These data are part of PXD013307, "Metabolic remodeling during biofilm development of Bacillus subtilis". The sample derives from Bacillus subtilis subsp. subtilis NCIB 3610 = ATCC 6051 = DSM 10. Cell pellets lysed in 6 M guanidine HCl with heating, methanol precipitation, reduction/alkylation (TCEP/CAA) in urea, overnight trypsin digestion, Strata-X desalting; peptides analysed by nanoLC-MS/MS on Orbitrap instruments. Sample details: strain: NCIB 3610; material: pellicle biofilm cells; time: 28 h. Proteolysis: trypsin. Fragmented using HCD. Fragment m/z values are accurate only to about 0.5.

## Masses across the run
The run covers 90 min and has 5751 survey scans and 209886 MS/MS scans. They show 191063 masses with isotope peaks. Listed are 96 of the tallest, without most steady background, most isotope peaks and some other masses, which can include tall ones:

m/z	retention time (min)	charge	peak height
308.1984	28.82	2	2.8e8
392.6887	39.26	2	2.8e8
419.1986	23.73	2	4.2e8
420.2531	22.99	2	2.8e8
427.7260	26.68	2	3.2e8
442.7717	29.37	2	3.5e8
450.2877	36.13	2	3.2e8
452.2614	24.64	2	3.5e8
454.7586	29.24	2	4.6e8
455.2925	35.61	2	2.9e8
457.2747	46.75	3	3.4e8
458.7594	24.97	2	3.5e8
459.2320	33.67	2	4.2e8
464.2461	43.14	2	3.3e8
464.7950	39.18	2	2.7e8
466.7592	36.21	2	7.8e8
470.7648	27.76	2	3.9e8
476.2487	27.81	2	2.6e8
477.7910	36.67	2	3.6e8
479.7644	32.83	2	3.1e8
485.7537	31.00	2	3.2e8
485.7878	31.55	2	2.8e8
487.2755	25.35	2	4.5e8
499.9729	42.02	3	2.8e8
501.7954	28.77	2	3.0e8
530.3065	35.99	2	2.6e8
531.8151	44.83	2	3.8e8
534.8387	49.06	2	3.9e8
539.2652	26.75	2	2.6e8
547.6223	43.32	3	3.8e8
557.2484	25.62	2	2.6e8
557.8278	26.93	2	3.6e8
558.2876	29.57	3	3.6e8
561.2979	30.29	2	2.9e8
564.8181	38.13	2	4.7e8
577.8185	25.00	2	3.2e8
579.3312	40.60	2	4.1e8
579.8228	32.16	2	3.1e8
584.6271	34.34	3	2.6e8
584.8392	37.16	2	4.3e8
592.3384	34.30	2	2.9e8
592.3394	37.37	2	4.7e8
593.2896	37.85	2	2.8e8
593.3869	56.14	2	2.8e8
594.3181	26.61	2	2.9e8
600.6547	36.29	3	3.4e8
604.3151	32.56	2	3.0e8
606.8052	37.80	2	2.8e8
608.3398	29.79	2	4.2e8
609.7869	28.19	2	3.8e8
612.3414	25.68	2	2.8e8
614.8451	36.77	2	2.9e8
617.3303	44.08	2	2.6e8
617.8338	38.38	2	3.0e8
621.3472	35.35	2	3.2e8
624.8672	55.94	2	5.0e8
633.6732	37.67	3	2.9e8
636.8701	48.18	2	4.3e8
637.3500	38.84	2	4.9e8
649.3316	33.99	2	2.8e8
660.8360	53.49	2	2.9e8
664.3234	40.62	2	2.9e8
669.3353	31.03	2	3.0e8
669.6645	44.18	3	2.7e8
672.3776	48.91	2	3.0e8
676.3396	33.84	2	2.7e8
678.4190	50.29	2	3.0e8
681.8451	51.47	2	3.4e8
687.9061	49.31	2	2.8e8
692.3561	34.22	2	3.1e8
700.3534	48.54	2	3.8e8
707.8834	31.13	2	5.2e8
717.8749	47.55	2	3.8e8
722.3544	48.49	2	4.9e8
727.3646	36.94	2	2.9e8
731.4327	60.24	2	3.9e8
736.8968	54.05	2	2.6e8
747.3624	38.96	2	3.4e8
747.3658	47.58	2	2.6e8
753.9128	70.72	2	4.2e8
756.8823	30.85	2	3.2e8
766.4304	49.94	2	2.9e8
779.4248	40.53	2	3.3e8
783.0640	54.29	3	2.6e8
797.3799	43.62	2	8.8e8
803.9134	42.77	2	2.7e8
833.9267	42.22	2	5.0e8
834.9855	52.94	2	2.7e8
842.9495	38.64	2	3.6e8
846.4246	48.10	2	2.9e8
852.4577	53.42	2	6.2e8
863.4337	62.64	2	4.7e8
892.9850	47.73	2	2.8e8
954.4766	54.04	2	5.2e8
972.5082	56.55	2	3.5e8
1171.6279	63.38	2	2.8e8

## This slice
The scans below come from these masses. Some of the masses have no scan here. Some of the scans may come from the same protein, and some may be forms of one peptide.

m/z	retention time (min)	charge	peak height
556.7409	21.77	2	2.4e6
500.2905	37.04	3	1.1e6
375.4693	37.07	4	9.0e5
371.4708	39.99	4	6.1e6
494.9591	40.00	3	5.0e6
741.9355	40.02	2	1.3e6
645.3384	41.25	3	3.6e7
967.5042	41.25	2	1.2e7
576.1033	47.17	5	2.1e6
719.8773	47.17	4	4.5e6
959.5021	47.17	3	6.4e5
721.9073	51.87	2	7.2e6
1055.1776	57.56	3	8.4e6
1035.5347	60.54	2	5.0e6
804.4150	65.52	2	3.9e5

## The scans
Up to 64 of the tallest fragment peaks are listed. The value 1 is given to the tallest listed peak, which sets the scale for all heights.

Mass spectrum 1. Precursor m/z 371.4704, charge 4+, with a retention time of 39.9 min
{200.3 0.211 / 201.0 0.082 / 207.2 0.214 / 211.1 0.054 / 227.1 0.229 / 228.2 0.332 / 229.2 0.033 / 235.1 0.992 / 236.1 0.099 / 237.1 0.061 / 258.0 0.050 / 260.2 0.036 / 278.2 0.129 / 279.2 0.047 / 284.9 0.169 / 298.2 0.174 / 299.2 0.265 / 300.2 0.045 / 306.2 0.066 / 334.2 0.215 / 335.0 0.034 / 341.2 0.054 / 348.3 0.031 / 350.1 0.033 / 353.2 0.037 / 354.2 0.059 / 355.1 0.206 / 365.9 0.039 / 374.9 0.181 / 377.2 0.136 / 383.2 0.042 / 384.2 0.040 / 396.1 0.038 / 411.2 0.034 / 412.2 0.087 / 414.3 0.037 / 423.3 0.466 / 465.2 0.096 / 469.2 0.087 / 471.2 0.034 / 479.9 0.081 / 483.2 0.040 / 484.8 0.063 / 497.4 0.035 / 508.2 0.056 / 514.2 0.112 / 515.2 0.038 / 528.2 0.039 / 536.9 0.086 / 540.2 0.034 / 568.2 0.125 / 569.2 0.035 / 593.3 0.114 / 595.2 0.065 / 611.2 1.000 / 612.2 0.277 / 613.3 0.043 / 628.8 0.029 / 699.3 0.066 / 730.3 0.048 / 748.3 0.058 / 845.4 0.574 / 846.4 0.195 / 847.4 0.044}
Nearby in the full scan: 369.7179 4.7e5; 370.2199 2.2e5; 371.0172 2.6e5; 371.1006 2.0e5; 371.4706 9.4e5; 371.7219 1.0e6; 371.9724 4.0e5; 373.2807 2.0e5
Potential peptides:
  LIAINIPHPHVMK - 0.99
Fragment matches:
{200.3 0.211 (n/a) / 201.0 0.082 (n/a) / 207.2 0.214 (n/a) / 211.1 0.054 (n/a) / 227.1 0.229 (b2+) / 228.2 0.332 (n/a) / 229.2 0.033 (n/a) / 235.1 0.992 (n/a) / 236.1 0.099 (n/a) / 237.1 0.061 (n/a) / 258.0 0.050 (n/a) / 260.2 0.036 (n/a) / 278.2 0.129 (y2+) / 279.2 0.047 (n/a) / 284.9 0.169 (n/a) / 298.2 0.174 (b3+) / 299.2 0.265 (n/a) / 300.2 0.045 (n/a) / 306.2 0.066 (n/a) / 334.2 0.215 (n/a) / 335.0 0.034 (n/a) / 341.2 0.054 (n/a) / 348.3 0.031 (n/a) / 350.1 0.033 (n/a) / 353.2 0.037 (n/a) / 354.2 0.059 (n/a) / 355.1 0.206 (n/a) / 365.9 0.039 (n/a) / 374.9 0.181 (y6++) / 377.2 0.136 (y3+) / 383.2 0.042 (n/a) / 384.2 0.040 (n/a) / 396.1 0.038 (n/a) / 411.2 0.034 (b4+) / 412.2 0.087 (n/a) / 414.3 0.037 (n/a) / 423.3 0.466 (y7++) / 465.2 0.096 (n/a) / 469.2 0.087 (n/a) / 471.2 0.034 (n/a) / 479.9 0.081 (y8++) / 483.2 0.040 (n/a) / 484.8 0.063 (n/a) / 497.4 0.035 (n/a) / 508.2 0.056 (b5-NH3+) / 514.2 0.112 (y4+) / 515.2 0.038 (y4+ 13C) / 528.2 0.039 (n/a) / 536.9 0.086 (y9++) / 540.2 0.034 (n/a) / 568.2 0.125 (n/a) / 569.2 0.035 (n/a) / 593.3 0.114 (y10++ or y5-H2O+) / 595.2 0.065 (n/a) / 611.2 1.000 (y5+) / 612.2 0.277 (y5+ 13C) / 613.3 0.043 (n/a) / 628.8 0.029 (y11++) / 699.3 0.066 (n/a) / 730.3 0.048 (n/a) / 748.3 0.058 (y6+) / 845.4 0.574 (y7+) / 846.4 0.195 (y7+ 13C) / 847.4 0.044 (n/a)}

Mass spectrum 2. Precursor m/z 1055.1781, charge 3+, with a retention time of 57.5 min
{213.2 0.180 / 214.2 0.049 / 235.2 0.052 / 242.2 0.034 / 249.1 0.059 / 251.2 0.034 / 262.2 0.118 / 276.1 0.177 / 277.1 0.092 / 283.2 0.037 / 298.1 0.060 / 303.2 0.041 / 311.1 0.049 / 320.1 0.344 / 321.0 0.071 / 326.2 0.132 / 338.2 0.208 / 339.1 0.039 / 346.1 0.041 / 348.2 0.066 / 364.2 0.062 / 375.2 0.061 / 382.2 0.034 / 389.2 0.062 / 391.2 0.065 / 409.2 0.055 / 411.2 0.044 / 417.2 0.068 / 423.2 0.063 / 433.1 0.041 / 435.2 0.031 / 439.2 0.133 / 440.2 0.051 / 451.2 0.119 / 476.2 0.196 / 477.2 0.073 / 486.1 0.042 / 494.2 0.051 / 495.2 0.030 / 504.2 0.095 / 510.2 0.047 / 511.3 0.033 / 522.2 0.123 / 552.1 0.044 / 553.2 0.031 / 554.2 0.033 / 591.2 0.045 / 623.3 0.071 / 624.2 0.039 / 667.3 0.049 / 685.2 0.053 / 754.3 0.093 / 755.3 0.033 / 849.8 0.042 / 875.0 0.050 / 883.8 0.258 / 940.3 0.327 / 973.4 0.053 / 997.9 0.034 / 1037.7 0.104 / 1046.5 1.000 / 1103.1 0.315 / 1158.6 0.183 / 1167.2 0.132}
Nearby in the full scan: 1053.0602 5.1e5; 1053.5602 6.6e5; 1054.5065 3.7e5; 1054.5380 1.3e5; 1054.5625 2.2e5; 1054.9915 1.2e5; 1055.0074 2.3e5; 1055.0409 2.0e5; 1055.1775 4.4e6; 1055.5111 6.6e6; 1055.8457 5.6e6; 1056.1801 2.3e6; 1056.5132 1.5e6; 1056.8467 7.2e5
Potential peptides:
  SSYIAYFQLPDIPEASLRENDYDTLDK - 0.99
Fragment matches:
{213.2 0.180 (n/a) / 214.2 0.049 (n/a) / 235.2 0.052 (n/a) / 242.2 0.034 (n/a) / 249.1 0.059 (n/a) / 251.2 0.034 (n/a) / 262.2 0.118 (y2+) / 276.1 0.177 (n/a) / 277.1 0.092 (n/a) / 283.2 0.037 (n/a) / 298.1 0.060 (n/a) / 303.2 0.041 (n/a) / 311.1 0.049 (n/a) / 320.1 0.344 (b3-H2O+) / 321.0 0.071 (n/a) / 326.2 0.132 (n/a) / 338.2 0.208 (b3+) / 339.1 0.039 (n/a) / 346.1 0.041 (n/a) / 348.2 0.066 (n/a) / 364.2 0.062 (n/a) / 375.2 0.061 (y3+) / 382.2 0.034 (n/a) / 389.2 0.062 (n/a) / 391.2 0.065 (n/a) / 409.2 0.055 (n/a) / 411.2 0.044 (n/a) / 417.2 0.068 (n/a) / 423.2 0.063 (a4+) / 433.1 0.041 (n/a) / 435.2 0.031 (y7++) / 439.2 0.133 (n/a) / 440.2 0.051 (n/a) / 451.2 0.119 (b4+) / 476.2 0.196 (y4+) / 477.2 0.073 (y4+ 13C) / 486.1 0.042 (n/a) / 494.2 0.051 (a5+) / 495.2 0.030 (n/a) / 504.2 0.095 (b5-H2O+) / 510.2 0.047 (n/a) / 511.3 0.033 (n/a) / 522.2 0.123 (b5+) / 552.1 0.044 (n/a) / 553.2 0.031 (n/a) / 554.2 0.033 (n/a) / 591.2 0.045 (y5+) / 623.3 0.071 (n/a) / 624.2 0.039 (n/a) / 667.3 0.049 (b6-H2O+) / 685.2 0.053 (b6+) / 754.3 0.093 (y6+) / 755.3 0.033 (y6+ 13C) / 849.8 0.042 (n/a) / 875.0 0.050 (n/a) / 883.8 0.258 (y15++) / 940.3 0.327 (y16++) / 973.4 0.053 (n/a) / 997.9 0.034 (n/a) / 1037.7 0.104 (n/a) / 1046.5 1.000 (y18++) / 1103.1 0.315 (n/a) / 1158.6 0.183 (n/a) / 1167.2 0.132 (n/a)}

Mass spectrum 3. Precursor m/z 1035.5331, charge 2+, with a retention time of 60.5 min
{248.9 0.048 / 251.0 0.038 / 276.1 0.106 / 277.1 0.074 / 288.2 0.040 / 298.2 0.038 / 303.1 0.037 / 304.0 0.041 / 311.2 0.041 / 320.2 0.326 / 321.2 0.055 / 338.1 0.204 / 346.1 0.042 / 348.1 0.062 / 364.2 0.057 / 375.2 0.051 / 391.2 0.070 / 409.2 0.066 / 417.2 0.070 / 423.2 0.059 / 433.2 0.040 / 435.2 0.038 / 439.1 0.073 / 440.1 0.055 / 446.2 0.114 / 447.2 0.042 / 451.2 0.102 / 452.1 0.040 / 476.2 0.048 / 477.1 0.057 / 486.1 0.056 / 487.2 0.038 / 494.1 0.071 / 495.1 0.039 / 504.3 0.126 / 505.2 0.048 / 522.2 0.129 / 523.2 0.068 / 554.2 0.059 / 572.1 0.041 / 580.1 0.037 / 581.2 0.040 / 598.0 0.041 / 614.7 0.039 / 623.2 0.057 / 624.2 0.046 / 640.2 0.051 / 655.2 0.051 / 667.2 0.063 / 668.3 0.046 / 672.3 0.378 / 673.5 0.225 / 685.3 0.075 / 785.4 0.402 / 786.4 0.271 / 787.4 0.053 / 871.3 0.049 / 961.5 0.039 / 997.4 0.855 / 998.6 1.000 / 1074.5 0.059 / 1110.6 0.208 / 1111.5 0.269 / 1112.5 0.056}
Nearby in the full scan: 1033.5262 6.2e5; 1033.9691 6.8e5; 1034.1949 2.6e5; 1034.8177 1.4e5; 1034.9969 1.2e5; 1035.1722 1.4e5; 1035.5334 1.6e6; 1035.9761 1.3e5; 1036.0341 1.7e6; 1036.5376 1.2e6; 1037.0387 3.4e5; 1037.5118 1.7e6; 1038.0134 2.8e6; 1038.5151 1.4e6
Compared with scan 2, this peptide measures about 1093.46 Da lighter. The peaks in common include that scan's b3+, b4+, b5+ and b6+.
Potential peptides:
  SSYIAYFQLPDIPEASLR - 0.99
Fragment matches:
{248.9 0.048 (n/a) / 251.0 0.038 (n/a) / 276.1 0.106 (n/a) / 277.1 0.074 (n/a) / 288.2 0.040 (y2+) / 298.2 0.038 (n/a) / 303.1 0.037 (n/a) / 304.0 0.041 (n/a) / 311.2 0.041 (n/a) / 320.2 0.326 (b3-H2O+) / 321.2 0.055 (n/a) / 338.1 0.204 (b3+) / 346.1 0.042 (n/a) / 348.1 0.062 (n/a) / 364.2 0.057 (n/a) / 375.2 0.051 (y3+) / 391.2 0.070 (n/a) / 409.2 0.066 (n/a) / 417.2 0.070 (n/a) / 423.2 0.059 (a4+) / 433.2 0.040 (b4-H2O+) / 435.2 0.038 (n/a) / 439.1 0.073 (n/a) / 440.1 0.055 (n/a) / 446.2 0.114 (y4+) / 447.2 0.042 (y4+ 13C) / 451.2 0.102 (b4+) / 452.1 0.040 (b4+ 13C) / 476.2 0.048 (n/a) / 477.1 0.057 (n/a) / 486.1 0.056 (n/a) / 487.2 0.038 (n/a) / 494.1 0.071 (a5+) / 495.1 0.039 (n/a) / 504.3 0.126 (b5-H2O+) / 505.2 0.048 (n/a) / 522.2 0.129 (b5+) / 523.2 0.068 (n/a) / 554.2 0.059 (n/a) / 572.1 0.041 (n/a) / 580.1 0.037 (n/a) / 581.2 0.040 (n/a) / 598.0 0.041 (n/a) / 614.7 0.039 (n/a) / 623.2 0.057 (n/a) / 624.2 0.046 (n/a) / 640.2 0.051 (n/a) / 655.2 0.051 (n/a) / 667.2 0.063 (b6-H2O+) / 668.3 0.046 (n/a) / 672.3 0.378 (y6+) / 673.5 0.225 (n/a) / 685.3 0.075 (b6+) / 785.4 0.402 (y7+) / 786.4 0.271 (n/a) / 787.4 0.053 (n/a) / 871.3 0.049 (n/a) / 961.5 0.039 (n/a) / 997.4 0.855 (y9+) / 998.6 1.000 (n/a) / 1074.5 0.059 (n/a) / 1110.6 0.208 (y10+) / 1111.5 0.269 (n/a) / 1112.5 0.056 (n/a)}

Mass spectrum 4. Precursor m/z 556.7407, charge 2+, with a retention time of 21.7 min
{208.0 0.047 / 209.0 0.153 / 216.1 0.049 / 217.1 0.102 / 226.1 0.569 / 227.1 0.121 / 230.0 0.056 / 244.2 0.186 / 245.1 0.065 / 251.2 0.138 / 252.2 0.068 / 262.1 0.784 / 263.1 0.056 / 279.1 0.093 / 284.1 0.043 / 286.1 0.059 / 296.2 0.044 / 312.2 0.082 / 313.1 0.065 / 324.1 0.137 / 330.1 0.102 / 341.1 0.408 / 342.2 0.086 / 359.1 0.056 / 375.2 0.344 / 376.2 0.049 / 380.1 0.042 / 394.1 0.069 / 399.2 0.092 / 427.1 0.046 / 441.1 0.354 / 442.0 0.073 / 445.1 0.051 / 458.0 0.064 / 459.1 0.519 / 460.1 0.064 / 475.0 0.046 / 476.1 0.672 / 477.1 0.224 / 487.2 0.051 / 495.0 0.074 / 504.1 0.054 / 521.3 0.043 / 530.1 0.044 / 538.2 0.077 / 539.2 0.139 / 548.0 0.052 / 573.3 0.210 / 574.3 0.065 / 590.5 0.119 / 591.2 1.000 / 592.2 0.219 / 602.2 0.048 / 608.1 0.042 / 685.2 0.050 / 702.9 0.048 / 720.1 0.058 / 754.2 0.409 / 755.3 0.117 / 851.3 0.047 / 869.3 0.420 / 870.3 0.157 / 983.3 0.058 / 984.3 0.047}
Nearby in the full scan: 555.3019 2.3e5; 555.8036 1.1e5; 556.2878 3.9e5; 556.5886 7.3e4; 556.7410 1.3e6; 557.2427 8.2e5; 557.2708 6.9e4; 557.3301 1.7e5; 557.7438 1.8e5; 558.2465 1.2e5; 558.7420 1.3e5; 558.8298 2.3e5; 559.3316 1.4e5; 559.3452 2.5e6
Compared with scan 2, the neutral mass is about 2051.05 Da lighter. Recurring here: scan 2's y2+, y3+, y4+, y5+ and y6+.
Potential peptides:
  ENDYDTLDK - 0.99
Fragment matches:
{208.0 0.047 (n/a) / 209.0 0.153 (n/a) / 216.1 0.049 (a2+) / 217.1 0.102 (n/a) / 226.1 0.569 (b2-H2O+) / 227.1 0.121 (n/a) / 230.0 0.056 (n/a) / 244.2 0.186 (b2+) / 245.1 0.065 (n/a) / 251.2 0.138 (n/a) / 252.2 0.068 (n/a) / 262.1 0.784 (y2+) / 263.1 0.056 (n/a) / 279.1 0.093 (n/a) / 284.1 0.043 (n/a) / 286.1 0.059 (n/a) / 296.2 0.044 (y5++) / 312.2 0.082 (n/a) / 313.1 0.065 (n/a) / 324.1 0.137 (n/a) / 330.1 0.102 (n/a) / 341.1 0.408 (b3-H2O+) / 342.2 0.086 (n/a) / 359.1 0.056 (b3+) / 375.2 0.344 (y3+) / 376.2 0.049 (y3+ 13C) / 380.1 0.042 (n/a) / 394.1 0.069 (n/a) / 399.2 0.092 (n/a) / 427.1 0.046 (n/a) / 441.1 0.354 (n/a) / 442.0 0.073 (n/a) / 445.1 0.051 (n/a) / 458.0 0.064 (n/a) / 459.1 0.519 (n/a) / 460.1 0.064 (n/a) / 475.0 0.046 (n/a) / 476.1 0.672 (y4+) / 477.1 0.224 (y4+ 13C) / 487.2 0.051 (n/a) / 495.0 0.074 (n/a) / 504.1 0.054 (b4-H2O+) / 521.3 0.043 (n/a) / 530.1 0.044 (n/a) / 538.2 0.077 (n/a) / 539.2 0.139 (n/a) / 548.0 0.052 (n/a) / 573.3 0.210 (y5-H2O+) / 574.3 0.065 (n/a) / 590.5 0.119 (n/a) / 591.2 1.000 (y5+) / 592.2 0.219 (y5+ 13C) / 602.2 0.048 (n/a) / 608.1 0.042 (n/a) / 685.2 0.050 (n/a) / 702.9 0.048 (n/a) / 720.1 0.058 (b6-H2O+) / 754.2 0.409 (y6+) / 755.3 0.117 (y6+ 13C) / 851.3 0.047 (n/a) / 869.3 0.420 (y7+) / 870.3 0.157 (y7+ 13C) / 983.3 0.058 (n/a) / 984.3 0.047 (n/a)}

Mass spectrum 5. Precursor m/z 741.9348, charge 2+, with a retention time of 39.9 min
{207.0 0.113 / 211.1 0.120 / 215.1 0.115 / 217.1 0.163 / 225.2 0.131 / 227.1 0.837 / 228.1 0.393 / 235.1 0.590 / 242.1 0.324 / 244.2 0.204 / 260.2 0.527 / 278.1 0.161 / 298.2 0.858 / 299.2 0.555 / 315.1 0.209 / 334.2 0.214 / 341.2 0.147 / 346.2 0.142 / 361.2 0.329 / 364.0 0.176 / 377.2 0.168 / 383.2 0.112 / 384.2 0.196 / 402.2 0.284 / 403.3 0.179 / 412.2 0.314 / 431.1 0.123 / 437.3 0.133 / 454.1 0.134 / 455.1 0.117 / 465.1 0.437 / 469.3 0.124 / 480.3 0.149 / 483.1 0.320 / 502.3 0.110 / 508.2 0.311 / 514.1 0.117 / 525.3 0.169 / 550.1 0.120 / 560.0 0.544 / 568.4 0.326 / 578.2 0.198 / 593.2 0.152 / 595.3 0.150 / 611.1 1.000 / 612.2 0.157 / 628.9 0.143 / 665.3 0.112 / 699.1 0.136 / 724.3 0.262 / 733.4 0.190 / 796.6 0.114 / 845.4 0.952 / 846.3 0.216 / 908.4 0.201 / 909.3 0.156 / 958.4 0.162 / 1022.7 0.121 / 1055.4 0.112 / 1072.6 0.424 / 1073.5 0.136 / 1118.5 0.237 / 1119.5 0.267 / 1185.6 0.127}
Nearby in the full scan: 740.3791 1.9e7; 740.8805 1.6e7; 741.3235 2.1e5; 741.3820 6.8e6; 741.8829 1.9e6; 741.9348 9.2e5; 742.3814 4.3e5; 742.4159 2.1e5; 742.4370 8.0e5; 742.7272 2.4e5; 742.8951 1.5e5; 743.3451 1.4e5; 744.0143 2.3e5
Same neutral mass as scan 1, in a different charge state and at about the same time. The peaks in common include scan 1's b2+, b3+, y2+, y3+, y5+, y7+ and y11++.
Potential peptides:
  LIAINIPHPHVMK - 0.99
Fragment matches:
{207.0 0.113 (n/a) / 211.1 0.120 (n/a) / 215.1 0.115 (n/a) / 217.1 0.163 (n/a) / 225.2 0.131 (n/a) / 227.1 0.837 (b2+) / 228.1 0.393 (n/a) / 235.1 0.590 (n/a) / 242.1 0.324 (n/a) / 244.2 0.204 (n/a) / 260.2 0.527 (y2-H2O+) / 278.1 0.161 (y2+) / 298.2 0.858 (b3+) / 299.2 0.555 (n/a) / 315.1 0.209 (n/a) / 334.2 0.214 (n/a) / 341.2 0.147 (n/a) / 346.2 0.142 (n/a) / 361.2 0.329 (n/a) / 364.0 0.176 (n/a) / 377.2 0.168 (y3+) / 383.2 0.112 (a4+) / 384.2 0.196 (n/a) / 402.2 0.284 (n/a) / 403.3 0.179 (n/a) / 412.2 0.314 (n/a) / 431.1 0.123 (n/a) / 437.3 0.133 (n/a) / 454.1 0.134 (n/a) / 455.1 0.117 (n/a) / 465.1 0.437 (n/a) / 469.3 0.124 (n/a) / 480.3 0.149 (n/a) / 483.1 0.320 (n/a) / 502.3 0.110 (n/a) / 508.2 0.311 (b5-NH3+) / 514.1 0.117 (n/a) / 525.3 0.169 (b5+) / 550.1 0.120 (n/a) / 560.0 0.544 (n/a) / 568.4 0.326 (n/a) / 578.2 0.198 (n/a) / 593.2 0.152 (n/a) / 595.3 0.150 (n/a) / 611.1 1.000 (y5+) / 612.2 0.157 (y5+ 13C) / 628.9 0.143 (y11++) / 665.3 0.112 (n/a) / 699.1 0.136 (n/a) / 724.3 0.262 (n/a) / 733.4 0.190 (n/a) / 796.6 0.114 (n/a) / 845.4 0.952 (y7+) / 846.3 0.216 (y7+ 13C) / 908.4 0.201 (n/a) / 909.3 0.156 (n/a) / 958.4 0.162 (y8+) / 1022.7 0.121 (n/a) / 1055.4 0.112 (n/a) / 1072.6 0.424 (y9+) / 1073.5 0.136 (y9+ 13C) / 1118.5 0.237 (n/a) / 1119.5 0.267 (n/a) / 1185.6 0.127 (y10+)}

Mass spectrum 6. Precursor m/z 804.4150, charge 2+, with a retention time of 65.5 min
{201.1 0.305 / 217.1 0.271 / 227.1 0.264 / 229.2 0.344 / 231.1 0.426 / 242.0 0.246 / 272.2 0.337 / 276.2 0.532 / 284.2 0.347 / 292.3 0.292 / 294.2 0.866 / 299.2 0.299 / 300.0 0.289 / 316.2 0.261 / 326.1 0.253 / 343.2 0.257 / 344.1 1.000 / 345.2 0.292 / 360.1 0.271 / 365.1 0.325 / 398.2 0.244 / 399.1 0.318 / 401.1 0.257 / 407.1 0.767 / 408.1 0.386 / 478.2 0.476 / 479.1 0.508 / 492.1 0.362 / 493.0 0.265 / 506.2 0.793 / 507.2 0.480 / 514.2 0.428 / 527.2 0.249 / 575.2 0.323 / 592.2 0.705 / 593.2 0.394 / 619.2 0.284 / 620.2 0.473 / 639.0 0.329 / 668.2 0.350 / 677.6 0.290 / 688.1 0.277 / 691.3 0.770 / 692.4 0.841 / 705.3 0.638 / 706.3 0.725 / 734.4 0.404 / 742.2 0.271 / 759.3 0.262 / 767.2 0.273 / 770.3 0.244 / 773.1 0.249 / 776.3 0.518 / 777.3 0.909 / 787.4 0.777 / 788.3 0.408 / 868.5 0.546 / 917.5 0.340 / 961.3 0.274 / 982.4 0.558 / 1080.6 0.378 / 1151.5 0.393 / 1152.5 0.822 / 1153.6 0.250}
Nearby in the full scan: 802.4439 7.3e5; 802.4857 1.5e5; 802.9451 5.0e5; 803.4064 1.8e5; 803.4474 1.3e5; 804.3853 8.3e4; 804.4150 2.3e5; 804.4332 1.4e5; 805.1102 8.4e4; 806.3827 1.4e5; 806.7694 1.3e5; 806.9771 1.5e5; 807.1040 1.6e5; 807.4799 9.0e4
Potential peptides:
  DDIIGLITQFTDEK - 0.90
Fragment matches:
{201.1 0.305 (n/a) / 217.1 0.271 (n/a) / 227.1 0.264 (n/a) / 229.2 0.344 (n/a) / 231.1 0.426 (b2+) / 242.0 0.246 (n/a) / 272.2 0.337 (n/a) / 276.2 0.532 (y2+) / 284.2 0.347 (n/a) / 292.3 0.292 (n/a) / 294.2 0.866 (n/a) / 299.2 0.299 (n/a) / 300.0 0.289 (n/a) / 316.2 0.261 (a3+) / 326.1 0.253 (b3-H2O+) / 343.2 0.257 (n/a) / 344.1 1.000 (b3+) / 345.2 0.292 (n/a) / 360.1 0.271 (n/a) / 365.1 0.325 (n/a) / 398.2 0.244 (n/a) / 399.1 0.318 (n/a) / 401.1 0.257 (n/a) / 407.1 0.767 (n/a) / 408.1 0.386 (n/a) / 478.2 0.476 (n/a) / 479.1 0.508 (n/a) / 492.1 0.362 (n/a) / 493.0 0.265 (n/a) / 506.2 0.793 (n/a) / 507.2 0.480 (n/a) / 514.2 0.428 (b5+) / 527.2 0.249 (n/a) / 575.2 0.323 (n/a) / 592.2 0.705 (n/a) / 593.2 0.394 (n/a) / 619.2 0.284 (n/a) / 620.2 0.473 (n/a) / 639.0 0.329 (n/a) / 668.2 0.350 (n/a) / 677.6 0.290 (n/a) / 688.1 0.277 (n/a) / 691.3 0.770 (n/a) / 692.4 0.841 (n/a) / 705.3 0.638 (n/a) / 706.3 0.725 (n/a) / 734.4 0.404 (n/a) / 742.2 0.271 (n/a) / 759.3 0.262 (n/a) / 767.2 0.273 (n/a) / 770.3 0.244 (n/a) / 773.1 0.249 (n/a) / 776.3 0.518 (n/a) / 777.3 0.909 (n/a) / 787.4 0.777 (n/a) / 788.3 0.408 (n/a) / 868.5 0.546 (y7+) / 917.5 0.340 (n/a) / 961.3 0.274 (n/a) / 982.4 0.558 (n/a) / 1080.6 0.378 (n/a) / 1151.5 0.393 (y10+) / 1152.5 0.822 (n/a) / 1153.6 0.250 (n/a)}

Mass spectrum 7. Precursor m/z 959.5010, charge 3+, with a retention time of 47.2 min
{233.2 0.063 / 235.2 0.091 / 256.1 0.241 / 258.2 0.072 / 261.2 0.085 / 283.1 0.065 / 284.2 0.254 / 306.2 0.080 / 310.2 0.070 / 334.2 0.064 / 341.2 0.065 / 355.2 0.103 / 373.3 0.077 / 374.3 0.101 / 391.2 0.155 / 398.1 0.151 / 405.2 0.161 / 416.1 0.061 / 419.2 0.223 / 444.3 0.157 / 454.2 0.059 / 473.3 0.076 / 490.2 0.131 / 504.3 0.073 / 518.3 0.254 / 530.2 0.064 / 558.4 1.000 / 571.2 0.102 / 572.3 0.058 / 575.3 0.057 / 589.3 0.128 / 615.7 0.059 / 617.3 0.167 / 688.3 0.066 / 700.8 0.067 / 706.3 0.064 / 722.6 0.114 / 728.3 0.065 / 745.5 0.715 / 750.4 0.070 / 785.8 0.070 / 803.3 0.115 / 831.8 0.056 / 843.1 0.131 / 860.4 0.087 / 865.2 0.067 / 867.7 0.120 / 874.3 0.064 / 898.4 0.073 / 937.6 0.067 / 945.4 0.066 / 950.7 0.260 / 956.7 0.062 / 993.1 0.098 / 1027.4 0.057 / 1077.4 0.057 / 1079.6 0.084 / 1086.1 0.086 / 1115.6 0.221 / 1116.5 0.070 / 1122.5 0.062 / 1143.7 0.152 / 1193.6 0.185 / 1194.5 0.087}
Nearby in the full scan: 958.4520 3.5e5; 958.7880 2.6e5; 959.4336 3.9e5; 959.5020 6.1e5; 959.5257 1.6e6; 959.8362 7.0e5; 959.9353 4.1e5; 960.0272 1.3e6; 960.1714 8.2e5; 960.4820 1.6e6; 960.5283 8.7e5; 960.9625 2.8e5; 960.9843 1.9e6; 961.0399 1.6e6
Potential peptides:
  AIVIGHDWGGAVAWHLASTRPEYLEK - 0.99
Fragment matches:
{233.2 0.063 (n/a) / 235.2 0.091 (n/a) / 256.1 0.241 (a3+) / 258.2 0.072 (y2-H2O+) / 261.2 0.085 (n/a) / 283.1 0.065 (n/a) / 284.2 0.254 (b3+) / 306.2 0.080 (n/a) / 310.2 0.070 (n/a) / 334.2 0.064 (n/a) / 341.2 0.065 (y5++) / 355.2 0.103 (n/a) / 373.3 0.077 (n/a) / 374.3 0.101 (n/a) / 391.2 0.155 (n/a) / 398.1 0.151 (n/a) / 405.2 0.161 (n/a) / 416.1 0.061 (n/a) / 419.2 0.223 (n/a) / 444.3 0.157 (n/a) / 454.2 0.059 (b5+) / 473.3 0.076 (n/a) / 490.2 0.131 (n/a) / 504.3 0.073 (n/a) / 518.3 0.254 (n/a) / 530.2 0.064 (n/a) / 558.4 1.000 (n/a) / 571.2 0.102 (n/a) / 572.3 0.058 (n/a) / 575.3 0.057 (n/a) / 589.3 0.128 (n/a) / 615.7 0.059 (n/a) / 617.3 0.167 (n/a) / 688.3 0.066 (b7-H2O+) / 700.8 0.067 (n/a) / 706.3 0.064 (b7+) / 722.6 0.114 (y12++) / 728.3 0.065 (n/a) / 745.5 0.715 (n/a) / 750.4 0.070 (n/a) / 785.8 0.070 (b15++) / 803.3 0.115 (n/a) / 831.8 0.056 (n/a) / 843.1 0.131 (n/a) / 860.4 0.087 (n/a) / 865.2 0.067 (n/a) / 867.7 0.120 (n/a) / 874.3 0.064 (n/a) / 898.4 0.073 (n/a) / 937.6 0.067 (n/a) / 945.4 0.066 (n/a) / 950.7 0.260 (n/a) / 956.7 0.062 (n/a) / 993.1 0.098 (y18++) / 1027.4 0.057 (n/a) / 1077.4 0.057 (n/a) / 1079.6 0.084 (n/a) / 1086.1 0.086 (y19++) / 1115.6 0.221 (n/a) / 1116.5 0.070 (n/a) / 1122.5 0.062 (y9+) / 1143.7 0.152 (y20++) / 1193.6 0.185 (y10+) / 1194.5 0.087 (y10+ 13C)}

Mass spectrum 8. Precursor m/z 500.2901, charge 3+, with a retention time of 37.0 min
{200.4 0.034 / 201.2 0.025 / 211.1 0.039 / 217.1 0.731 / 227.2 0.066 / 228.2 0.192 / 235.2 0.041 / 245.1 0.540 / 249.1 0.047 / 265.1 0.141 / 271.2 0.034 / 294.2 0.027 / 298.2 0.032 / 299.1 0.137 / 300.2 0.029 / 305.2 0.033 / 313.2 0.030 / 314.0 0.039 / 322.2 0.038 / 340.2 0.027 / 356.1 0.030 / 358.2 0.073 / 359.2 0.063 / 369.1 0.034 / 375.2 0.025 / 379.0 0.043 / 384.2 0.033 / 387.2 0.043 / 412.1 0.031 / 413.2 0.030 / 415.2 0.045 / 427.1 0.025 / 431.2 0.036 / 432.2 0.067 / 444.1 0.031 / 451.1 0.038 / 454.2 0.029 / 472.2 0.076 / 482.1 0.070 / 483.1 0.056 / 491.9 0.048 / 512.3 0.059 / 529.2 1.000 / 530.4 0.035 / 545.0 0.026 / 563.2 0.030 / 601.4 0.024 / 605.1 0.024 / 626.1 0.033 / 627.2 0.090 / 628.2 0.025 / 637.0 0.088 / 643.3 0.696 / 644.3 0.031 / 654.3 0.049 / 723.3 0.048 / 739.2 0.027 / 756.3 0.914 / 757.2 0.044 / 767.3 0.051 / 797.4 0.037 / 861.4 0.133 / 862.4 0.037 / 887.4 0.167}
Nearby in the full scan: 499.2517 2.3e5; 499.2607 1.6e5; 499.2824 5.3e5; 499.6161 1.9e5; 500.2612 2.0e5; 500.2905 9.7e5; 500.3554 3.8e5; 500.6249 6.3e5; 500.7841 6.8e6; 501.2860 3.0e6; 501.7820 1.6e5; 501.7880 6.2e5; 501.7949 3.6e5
Compared with scan 5, this peptide measures about 15.99 Da heavier. Shared peaks include that scan's b2+ and b3+. Moved by the same mass, divided by the ion's charge: scan 5's y2+ to 294.2, y5+ to 627.2, y7+ to 861.4, y11++ to 637.0.
Potential peptides:
  LIAINIPHPHVM[Oxidation]K - 0.90
Fragment matches:
{200.4 0.034 (n/a) / 201.2 0.025 (n/a) / 211.1 0.039 (n/a) / 217.1 0.731 (n/a) / 227.2 0.066 (b2+) / 228.2 0.192 (n/a) / 235.2 0.041 (n/a) / 245.1 0.540 (n/a) / 249.1 0.047 (n/a) / 265.1 0.141 (n/a) / 271.2 0.034 (n/a) / 294.2 0.027 (y2+) / 298.2 0.032 (b3+) / 299.1 0.137 (n/a) / 300.2 0.029 (n/a) / 305.2 0.033 (n/a) / 313.2 0.030 (n/a) / 314.0 0.039 (n/a) / 322.2 0.038 (n/a) / 340.2 0.027 (n/a) / 356.1 0.030 (n/a) / 358.2 0.073 (n/a) / 359.2 0.063 (n/a) / 369.1 0.034 (n/a) / 375.2 0.025 (n/a) / 379.0 0.043 (n/a) / 384.2 0.033 (n/a) / 387.2 0.043 (n/a) / 412.1 0.031 (n/a) / 413.2 0.030 (n/a) / 415.2 0.045 (n/a) / 427.1 0.025 (n/a) / 431.2 0.036 (n/a) / 432.2 0.067 (n/a) / 444.1 0.031 (n/a) / 451.1 0.038 (n/a) / 454.2 0.029 (n/a) / 472.2 0.076 (n/a) / 482.1 0.070 (n/a) / 483.1 0.056 (n/a) / 491.9 0.048 (n/a) / 512.3 0.059 (n/a) / 529.2 1.000 (n/a) / 530.4 0.035 (n/a) / 545.0 0.026 (n/a) / 563.2 0.030 (n/a) / 601.4 0.024 (n/a) / 605.1 0.024 (n/a) / 626.1 0.033 (n/a) / 627.2 0.090 (y5+) / 628.2 0.025 (y5+ 13C) / 637.0 0.088 (y11++) / 643.3 0.696 (n/a) / 644.3 0.031 (n/a) / 654.3 0.049 (n/a) / 723.3 0.048 (n/a) / 739.2 0.027 (n/a) / 756.3 0.914 (n/a) / 757.2 0.044 (n/a) / 767.3 0.051 (n/a) / 797.4 0.037 (n/a) / 861.4 0.133 (y7+) / 862.4 0.037 (y7+ 13C) / 887.4 0.167 (n/a)}

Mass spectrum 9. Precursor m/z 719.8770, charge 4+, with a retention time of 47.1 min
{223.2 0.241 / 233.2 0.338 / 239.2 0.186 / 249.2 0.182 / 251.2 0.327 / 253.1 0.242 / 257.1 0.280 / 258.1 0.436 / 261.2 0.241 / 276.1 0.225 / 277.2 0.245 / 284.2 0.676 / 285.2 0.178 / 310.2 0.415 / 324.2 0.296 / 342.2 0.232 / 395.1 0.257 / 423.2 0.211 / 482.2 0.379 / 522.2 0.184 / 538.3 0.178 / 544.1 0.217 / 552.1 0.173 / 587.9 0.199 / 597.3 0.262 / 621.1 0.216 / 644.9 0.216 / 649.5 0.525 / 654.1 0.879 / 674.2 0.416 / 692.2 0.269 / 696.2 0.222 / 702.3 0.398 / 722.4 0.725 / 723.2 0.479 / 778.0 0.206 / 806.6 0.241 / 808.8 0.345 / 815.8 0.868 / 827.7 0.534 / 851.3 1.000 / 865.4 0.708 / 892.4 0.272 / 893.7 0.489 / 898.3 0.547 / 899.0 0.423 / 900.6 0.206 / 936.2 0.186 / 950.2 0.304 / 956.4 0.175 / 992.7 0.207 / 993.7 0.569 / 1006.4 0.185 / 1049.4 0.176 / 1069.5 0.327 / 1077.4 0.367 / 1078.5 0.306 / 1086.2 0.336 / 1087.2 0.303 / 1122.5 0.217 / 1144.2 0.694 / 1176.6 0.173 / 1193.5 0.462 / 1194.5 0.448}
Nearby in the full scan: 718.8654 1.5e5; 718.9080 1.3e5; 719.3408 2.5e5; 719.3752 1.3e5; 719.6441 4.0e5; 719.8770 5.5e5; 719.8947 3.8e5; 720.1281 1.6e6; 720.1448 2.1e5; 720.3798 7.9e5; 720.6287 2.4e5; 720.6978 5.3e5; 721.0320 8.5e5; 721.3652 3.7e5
Same neutral mass as scan 7, in a different charge state and at about the same time. The peaks in common include that scan's b3+, y9+, y10+, y12++ and y19++.
Potential peptides:
  AIVIGHDWGGAVAWHLASTRPEYLEK - 0.99
Fragment matches:
{223.2 0.241 (n/a) / 233.2 0.338 (n/a) / 239.2 0.186 (n/a) / 249.2 0.182 (n/a) / 251.2 0.327 (n/a) / 253.1 0.242 (n/a) / 257.1 0.280 (n/a) / 258.1 0.436 (n/a) / 261.2 0.241 (n/a) / 276.1 0.225 (y2+) / 277.2 0.245 (n/a) / 284.2 0.676 (b3+) / 285.2 0.178 (n/a) / 310.2 0.415 (n/a) / 324.2 0.296 (n/a) / 342.2 0.232 (n/a) / 395.1 0.257 (n/a) / 423.2 0.211 (n/a) / 482.2 0.379 (n/a) / 522.2 0.184 (n/a) / 538.3 0.178 (n/a) / 544.1 0.217 (y13+++) / 552.1 0.173 (y4+) / 587.9 0.199 (n/a) / 597.3 0.262 (y10++) / 621.1 0.216 (n/a) / 644.9 0.216 (n/a) / 649.5 0.525 (n/a) / 654.1 0.879 (n/a) / 674.2 0.416 (n/a) / 692.2 0.269 (n/a) / 696.2 0.222 (n/a) / 702.3 0.398 (n/a) / 722.4 0.725 (y12++) / 723.2 0.479 (n/a) / 778.0 0.206 (n/a) / 806.6 0.241 (y13-H2O++) / 808.8 0.345 (n/a) / 815.8 0.868 (y13++) / 827.7 0.534 (y22+++) / 851.3 1.000 (y14++) / 865.4 0.708 (y23+++) / 892.4 0.272 (b8+) / 893.7 0.489 (n/a) / 898.3 0.547 (y24+++) / 899.0 0.423 (n/a) / 900.6 0.206 (y15++) / 936.2 0.186 (y16++) / 950.2 0.304 (n/a) / 956.4 0.175 (n/a) / 992.7 0.207 (n/a) / 993.7 0.569 (n/a) / 1006.4 0.185 (b10+) / 1049.4 0.176 (n/a) / 1069.5 0.327 (n/a) / 1077.4 0.367 (b11+) / 1078.5 0.306 (b11+ 13C) / 1086.2 0.336 (y19++) / 1087.2 0.303 (n/a) / 1122.5 0.217 (y9+) / 1144.2 0.694 (n/a) / 1176.6 0.173 (b12+) / 1193.5 0.462 (y10+) / 1194.5 0.448 (n/a)}

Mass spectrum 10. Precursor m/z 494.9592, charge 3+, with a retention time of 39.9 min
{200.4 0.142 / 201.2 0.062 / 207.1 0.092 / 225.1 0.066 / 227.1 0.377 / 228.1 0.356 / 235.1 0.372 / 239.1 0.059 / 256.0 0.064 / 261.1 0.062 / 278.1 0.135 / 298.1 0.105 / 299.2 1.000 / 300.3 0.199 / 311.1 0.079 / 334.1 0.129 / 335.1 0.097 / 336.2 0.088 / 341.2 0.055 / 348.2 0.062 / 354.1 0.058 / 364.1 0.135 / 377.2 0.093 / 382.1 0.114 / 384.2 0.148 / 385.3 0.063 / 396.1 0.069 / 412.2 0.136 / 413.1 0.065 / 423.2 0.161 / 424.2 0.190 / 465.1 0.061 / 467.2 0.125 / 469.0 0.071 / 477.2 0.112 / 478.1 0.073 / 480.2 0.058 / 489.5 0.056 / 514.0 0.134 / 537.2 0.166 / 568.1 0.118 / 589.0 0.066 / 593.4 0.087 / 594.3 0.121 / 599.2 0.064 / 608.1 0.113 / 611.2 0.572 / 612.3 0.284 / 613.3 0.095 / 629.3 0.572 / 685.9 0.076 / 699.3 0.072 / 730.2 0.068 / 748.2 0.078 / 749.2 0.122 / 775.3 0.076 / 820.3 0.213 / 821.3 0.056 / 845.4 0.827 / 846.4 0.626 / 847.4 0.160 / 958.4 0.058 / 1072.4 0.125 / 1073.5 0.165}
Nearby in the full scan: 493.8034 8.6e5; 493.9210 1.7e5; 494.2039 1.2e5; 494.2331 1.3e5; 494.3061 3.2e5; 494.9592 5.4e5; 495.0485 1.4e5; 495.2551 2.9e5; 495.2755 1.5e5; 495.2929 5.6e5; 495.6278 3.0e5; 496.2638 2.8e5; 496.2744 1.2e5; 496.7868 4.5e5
The same neutral mass as scan 5, in a different charge state and at about the same time. Recurring here: scan 5's b3+, y2+, y3+, y5+, y7+, y8+, y9+ and y11++.
Potential peptides:
  LIAINIPHPHVMK - 0.99
Fragment matches:
{200.4 0.142 (n/a) / 201.2 0.062 (n/a) / 207.1 0.092 (n/a) / 225.1 0.066 (n/a) / 227.1 0.377 (b2+) / 228.1 0.356 (n/a) / 235.1 0.372 (n/a) / 239.1 0.059 (n/a) / 256.0 0.064 (n/a) / 261.1 0.062 (y2-NH3+) / 278.1 0.135 (y2+) / 298.1 0.105 (b3+) / 299.2 1.000 (n/a) / 300.3 0.199 (n/a) / 311.1 0.079 (n/a) / 334.1 0.129 (n/a) / 335.1 0.097 (n/a) / 336.2 0.088 (n/a) / 341.2 0.055 (n/a) / 348.2 0.062 (n/a) / 354.1 0.058 (n/a) / 364.1 0.135 (n/a) / 377.2 0.093 (y3+) / 382.1 0.114 (n/a) / 384.2 0.148 (n/a) / 385.3 0.063 (n/a) / 396.1 0.069 (n/a) / 412.2 0.136 (n/a) / 413.1 0.065 (n/a) / 423.2 0.161 (y7++) / 424.2 0.190 (n/a) / 465.1 0.061 (n/a) / 467.2 0.125 (n/a) / 469.0 0.071 (n/a) / 477.2 0.112 (n/a) / 478.1 0.073 (n/a) / 480.2 0.058 (y8++) / 489.5 0.056 (n/a) / 514.0 0.134 (n/a) / 537.2 0.166 (y9++) / 568.1 0.118 (n/a) / 589.0 0.066 (n/a) / 593.4 0.087 (y10++) / 594.3 0.121 (y5-NH3+ or b11-H2O++) / 599.2 0.064 (n/a) / 608.1 0.113 (n/a) / 611.2 0.572 (y5+) / 612.3 0.284 (y5+ 13C) / 613.3 0.095 (n/a) / 629.3 0.572 (y11++) / 685.9 0.076 (n/a) / 699.3 0.072 (n/a) / 730.2 0.068 (n/a) / 748.2 0.078 (y6+) / 749.2 0.122 (n/a) / 775.3 0.076 (n/a) / 820.3 0.213 (n/a) / 821.3 0.056 (n/a) / 845.4 0.827 (y7+) / 846.4 0.626 (n/a) / 847.4 0.160 (n/a) / 958.4 0.058 (y8+) / 1072.4 0.125 (y9+) / 1073.5 0.165 (n/a)}

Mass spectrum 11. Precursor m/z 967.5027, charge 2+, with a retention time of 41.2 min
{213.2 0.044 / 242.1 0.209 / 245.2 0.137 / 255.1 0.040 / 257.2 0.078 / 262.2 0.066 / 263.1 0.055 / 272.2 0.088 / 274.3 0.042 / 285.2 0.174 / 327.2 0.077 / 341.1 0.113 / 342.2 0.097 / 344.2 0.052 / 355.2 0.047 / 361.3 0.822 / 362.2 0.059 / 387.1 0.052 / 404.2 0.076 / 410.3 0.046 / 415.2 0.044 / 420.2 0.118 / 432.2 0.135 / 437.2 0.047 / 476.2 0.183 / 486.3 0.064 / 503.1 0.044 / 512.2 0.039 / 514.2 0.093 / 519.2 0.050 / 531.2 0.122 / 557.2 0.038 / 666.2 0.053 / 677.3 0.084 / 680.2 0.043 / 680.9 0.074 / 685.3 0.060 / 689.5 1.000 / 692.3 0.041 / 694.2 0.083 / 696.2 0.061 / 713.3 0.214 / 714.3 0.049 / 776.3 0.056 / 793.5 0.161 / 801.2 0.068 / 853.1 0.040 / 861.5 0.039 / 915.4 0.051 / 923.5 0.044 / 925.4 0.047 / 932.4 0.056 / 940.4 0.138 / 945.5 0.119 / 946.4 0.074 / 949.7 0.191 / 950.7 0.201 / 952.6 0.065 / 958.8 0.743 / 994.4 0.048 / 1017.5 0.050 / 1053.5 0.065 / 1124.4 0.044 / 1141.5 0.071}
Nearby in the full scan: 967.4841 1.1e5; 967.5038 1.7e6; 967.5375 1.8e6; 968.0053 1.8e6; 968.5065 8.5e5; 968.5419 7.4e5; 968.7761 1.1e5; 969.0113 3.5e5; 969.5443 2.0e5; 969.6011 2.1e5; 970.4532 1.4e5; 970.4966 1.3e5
Potential peptides:
  AIGLSDRPALFTSEDVSR - 0.99
Fragment matches:
{213.2 0.044 (n/a) / 242.1 0.209 (b3+) / 245.2 0.137 (y2-NH3+) / 255.1 0.040 (n/a) / 257.2 0.078 (n/a) / 262.2 0.066 (y2+) / 263.1 0.055 (n/a) / 272.2 0.088 (n/a) / 274.3 0.042 (n/a) / 285.2 0.174 (n/a) / 327.2 0.077 (a4+) / 341.1 0.113 (n/a) / 342.2 0.097 (n/a) / 344.2 0.052 (y3-NH3+) / 355.2 0.047 (b4+) / 361.3 0.822 (y3+) / 362.2 0.059 (y3+ 13C) / 387.1 0.052 (n/a) / 404.2 0.076 (n/a) / 410.3 0.046 (n/a) / 415.2 0.044 (n/a) / 420.2 0.118 (n/a) / 432.2 0.135 (n/a) / 437.2 0.047 (n/a) / 476.2 0.183 (y4+) / 486.3 0.064 (n/a) / 503.1 0.044 (n/a) / 512.2 0.039 (n/a) / 514.2 0.093 (n/a) / 519.2 0.050 (n/a) / 531.2 0.122 (n/a) / 557.2 0.038 (b6+) / 666.2 0.053 (n/a) / 677.3 0.084 (n/a) / 680.2 0.043 (n/a) / 680.9 0.074 (n/a) / 685.3 0.060 (a7+) / 689.5 1.000 (y12++) / 692.3 0.041 (y6+) / 694.2 0.083 (n/a) / 696.2 0.061 (n/a) / 713.3 0.214 (b7+) / 714.3 0.049 (b7+ 13C) / 776.3 0.056 (y7-NH3+) / 793.5 0.161 (b8-NH3+ or y7+) / 801.2 0.068 (n/a) / 853.1 0.040 (n/a) / 861.5 0.039 (n/a) / 915.4 0.051 (n/a) / 923.5 0.044 (n/a) / 925.4 0.047 (n/a) / 932.4 0.056 (n/a) / 940.4 0.138 (y8+) / 945.5 0.119 (n/a) / 946.4 0.074 (n/a) / 949.7 0.191 (n/a) / 950.7 0.201 (n/a) / 952.6 0.065 (n/a) / 958.8 0.743 (parent-H2O++) / 994.4 0.048 (n/a) / 1017.5 0.050 (n/a) / 1053.5 0.065 (y9+) / 1124.4 0.044 (n/a) / 1141.5 0.071 (b11+)}

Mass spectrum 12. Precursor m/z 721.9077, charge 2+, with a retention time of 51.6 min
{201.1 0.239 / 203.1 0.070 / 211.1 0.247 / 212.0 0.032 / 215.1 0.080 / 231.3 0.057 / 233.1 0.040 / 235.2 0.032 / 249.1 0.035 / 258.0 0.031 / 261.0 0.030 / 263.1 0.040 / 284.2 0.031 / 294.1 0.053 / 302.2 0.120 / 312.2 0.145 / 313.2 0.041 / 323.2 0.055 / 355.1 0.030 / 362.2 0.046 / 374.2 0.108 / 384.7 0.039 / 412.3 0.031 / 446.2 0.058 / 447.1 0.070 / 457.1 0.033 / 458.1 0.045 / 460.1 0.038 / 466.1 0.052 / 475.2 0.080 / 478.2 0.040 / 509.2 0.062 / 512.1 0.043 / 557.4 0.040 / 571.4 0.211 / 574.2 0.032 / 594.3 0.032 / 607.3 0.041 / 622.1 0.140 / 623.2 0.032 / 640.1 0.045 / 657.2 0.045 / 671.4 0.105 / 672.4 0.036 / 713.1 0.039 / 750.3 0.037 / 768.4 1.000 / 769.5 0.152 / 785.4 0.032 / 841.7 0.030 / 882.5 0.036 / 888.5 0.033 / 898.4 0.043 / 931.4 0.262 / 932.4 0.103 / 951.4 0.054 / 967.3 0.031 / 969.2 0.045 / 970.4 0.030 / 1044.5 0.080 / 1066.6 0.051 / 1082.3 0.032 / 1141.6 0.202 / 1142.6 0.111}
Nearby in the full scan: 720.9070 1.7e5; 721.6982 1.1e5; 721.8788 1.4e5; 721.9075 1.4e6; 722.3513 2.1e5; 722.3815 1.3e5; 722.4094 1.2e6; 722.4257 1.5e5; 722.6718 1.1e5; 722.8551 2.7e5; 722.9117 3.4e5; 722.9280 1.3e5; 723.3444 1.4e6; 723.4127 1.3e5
Potential peptides:
  TVTPLYPPQWLK - 0.99
Fragment matches:
{201.1 0.239 (b2+) / 203.1 0.070 (n/a) / 211.1 0.247 (n/a) / 212.0 0.032 (n/a) / 215.1 0.080 (n/a) / 231.3 0.057 (n/a) / 233.1 0.040 (n/a) / 235.2 0.032 (n/a) / 249.1 0.035 (n/a) / 258.0 0.031 (n/a) / 261.0 0.030 (n/a) / 263.1 0.040 (n/a) / 284.2 0.031 (b3-H2O+) / 294.1 0.053 (n/a) / 302.2 0.120 (b3+) / 312.2 0.145 (n/a) / 313.2 0.041 (n/a) / 323.2 0.055 (n/a) / 355.1 0.030 (n/a) / 362.2 0.046 (n/a) / 374.2 0.108 (n/a) / 384.7 0.039 (y6++) / 412.3 0.031 (n/a) / 446.2 0.058 (y3+) / 447.1 0.070 (n/a) / 457.1 0.033 (n/a) / 458.1 0.045 (n/a) / 460.1 0.038 (n/a) / 466.1 0.052 (n/a) / 475.2 0.080 (n/a) / 478.2 0.040 (n/a) / 509.2 0.062 (n/a) / 512.1 0.043 (n/a) / 557.4 0.040 (n/a) / 571.4 0.211 (y9++) / 574.2 0.032 (y4+) / 594.3 0.032 (n/a) / 607.3 0.041 (n/a) / 622.1 0.140 (y10++) / 623.2 0.032 (n/a) / 640.1 0.045 (n/a) / 657.2 0.045 (n/a) / 671.4 0.105 (y5+) / 672.4 0.036 (y5+ 13C) / 713.1 0.039 (n/a) / 750.3 0.037 (n/a) / 768.4 1.000 (y6+) / 769.5 0.152 (y6+ 13C) / 785.4 0.032 (n/a) / 841.7 0.030 (n/a) / 882.5 0.036 (n/a) / 888.5 0.033 (n/a) / 898.4 0.043 (n/a) / 931.4 0.262 (y7+) / 932.4 0.103 (y7+ 13C) / 951.4 0.054 (n/a) / 967.3 0.031 (n/a) / 969.2 0.045 (n/a) / 970.4 0.030 (n/a) / 1044.5 0.080 (y8+) / 1066.6 0.051 (n/a) / 1082.3 0.032 (n/a) / 1141.6 0.202 (y9+) / 1142.6 0.111 (y9+ 13C)}

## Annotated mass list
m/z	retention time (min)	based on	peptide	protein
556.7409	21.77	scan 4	ENDYDTLDK	yfhM
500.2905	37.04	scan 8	LIAINIPHPHVM[Oxidation]K	yfhM
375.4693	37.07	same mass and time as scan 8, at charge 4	LIAINIPHPHVM[Oxidation]K	yfhM
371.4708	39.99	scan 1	LIAINIPHPHVMK	yfhM
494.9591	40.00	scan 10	LIAINIPHPHVMK	yfhM
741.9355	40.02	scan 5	LIAINIPHPHVMK	yfhM
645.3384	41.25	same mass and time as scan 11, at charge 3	AIGLSDRPALFTSEDVSR	yfhM
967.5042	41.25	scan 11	AIGLSDRPALFTSEDVSR	yfhM
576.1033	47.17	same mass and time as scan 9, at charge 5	AIVIGHDWGGAVAWHLASTRPEYLEK	yfhM
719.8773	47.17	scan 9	AIVIGHDWGGAVAWHLASTRPEYLEK	yfhM
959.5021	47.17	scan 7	AIVIGHDWGGAVAWHLASTRPEYLEK	yfhM
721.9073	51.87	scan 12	TVTPLYPPQWLK	yfhM
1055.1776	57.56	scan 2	SSYIAYFQLPDIPEASLRENDYDTLDK	yfhM
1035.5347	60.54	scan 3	SSYIAYFQLPDIPEASLR	yfhM
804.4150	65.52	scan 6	DDIIGLITQFTDEK	yfhM

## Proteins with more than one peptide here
- Scans 1, 2, 3, 4, 5, 6, 7, 8, 9, 10, 11 and 12: 8 peptides of AB hydrolase superfamily protein YfhM (yfhM, O31581). These scans cover residues 83-192 of its 286 residues.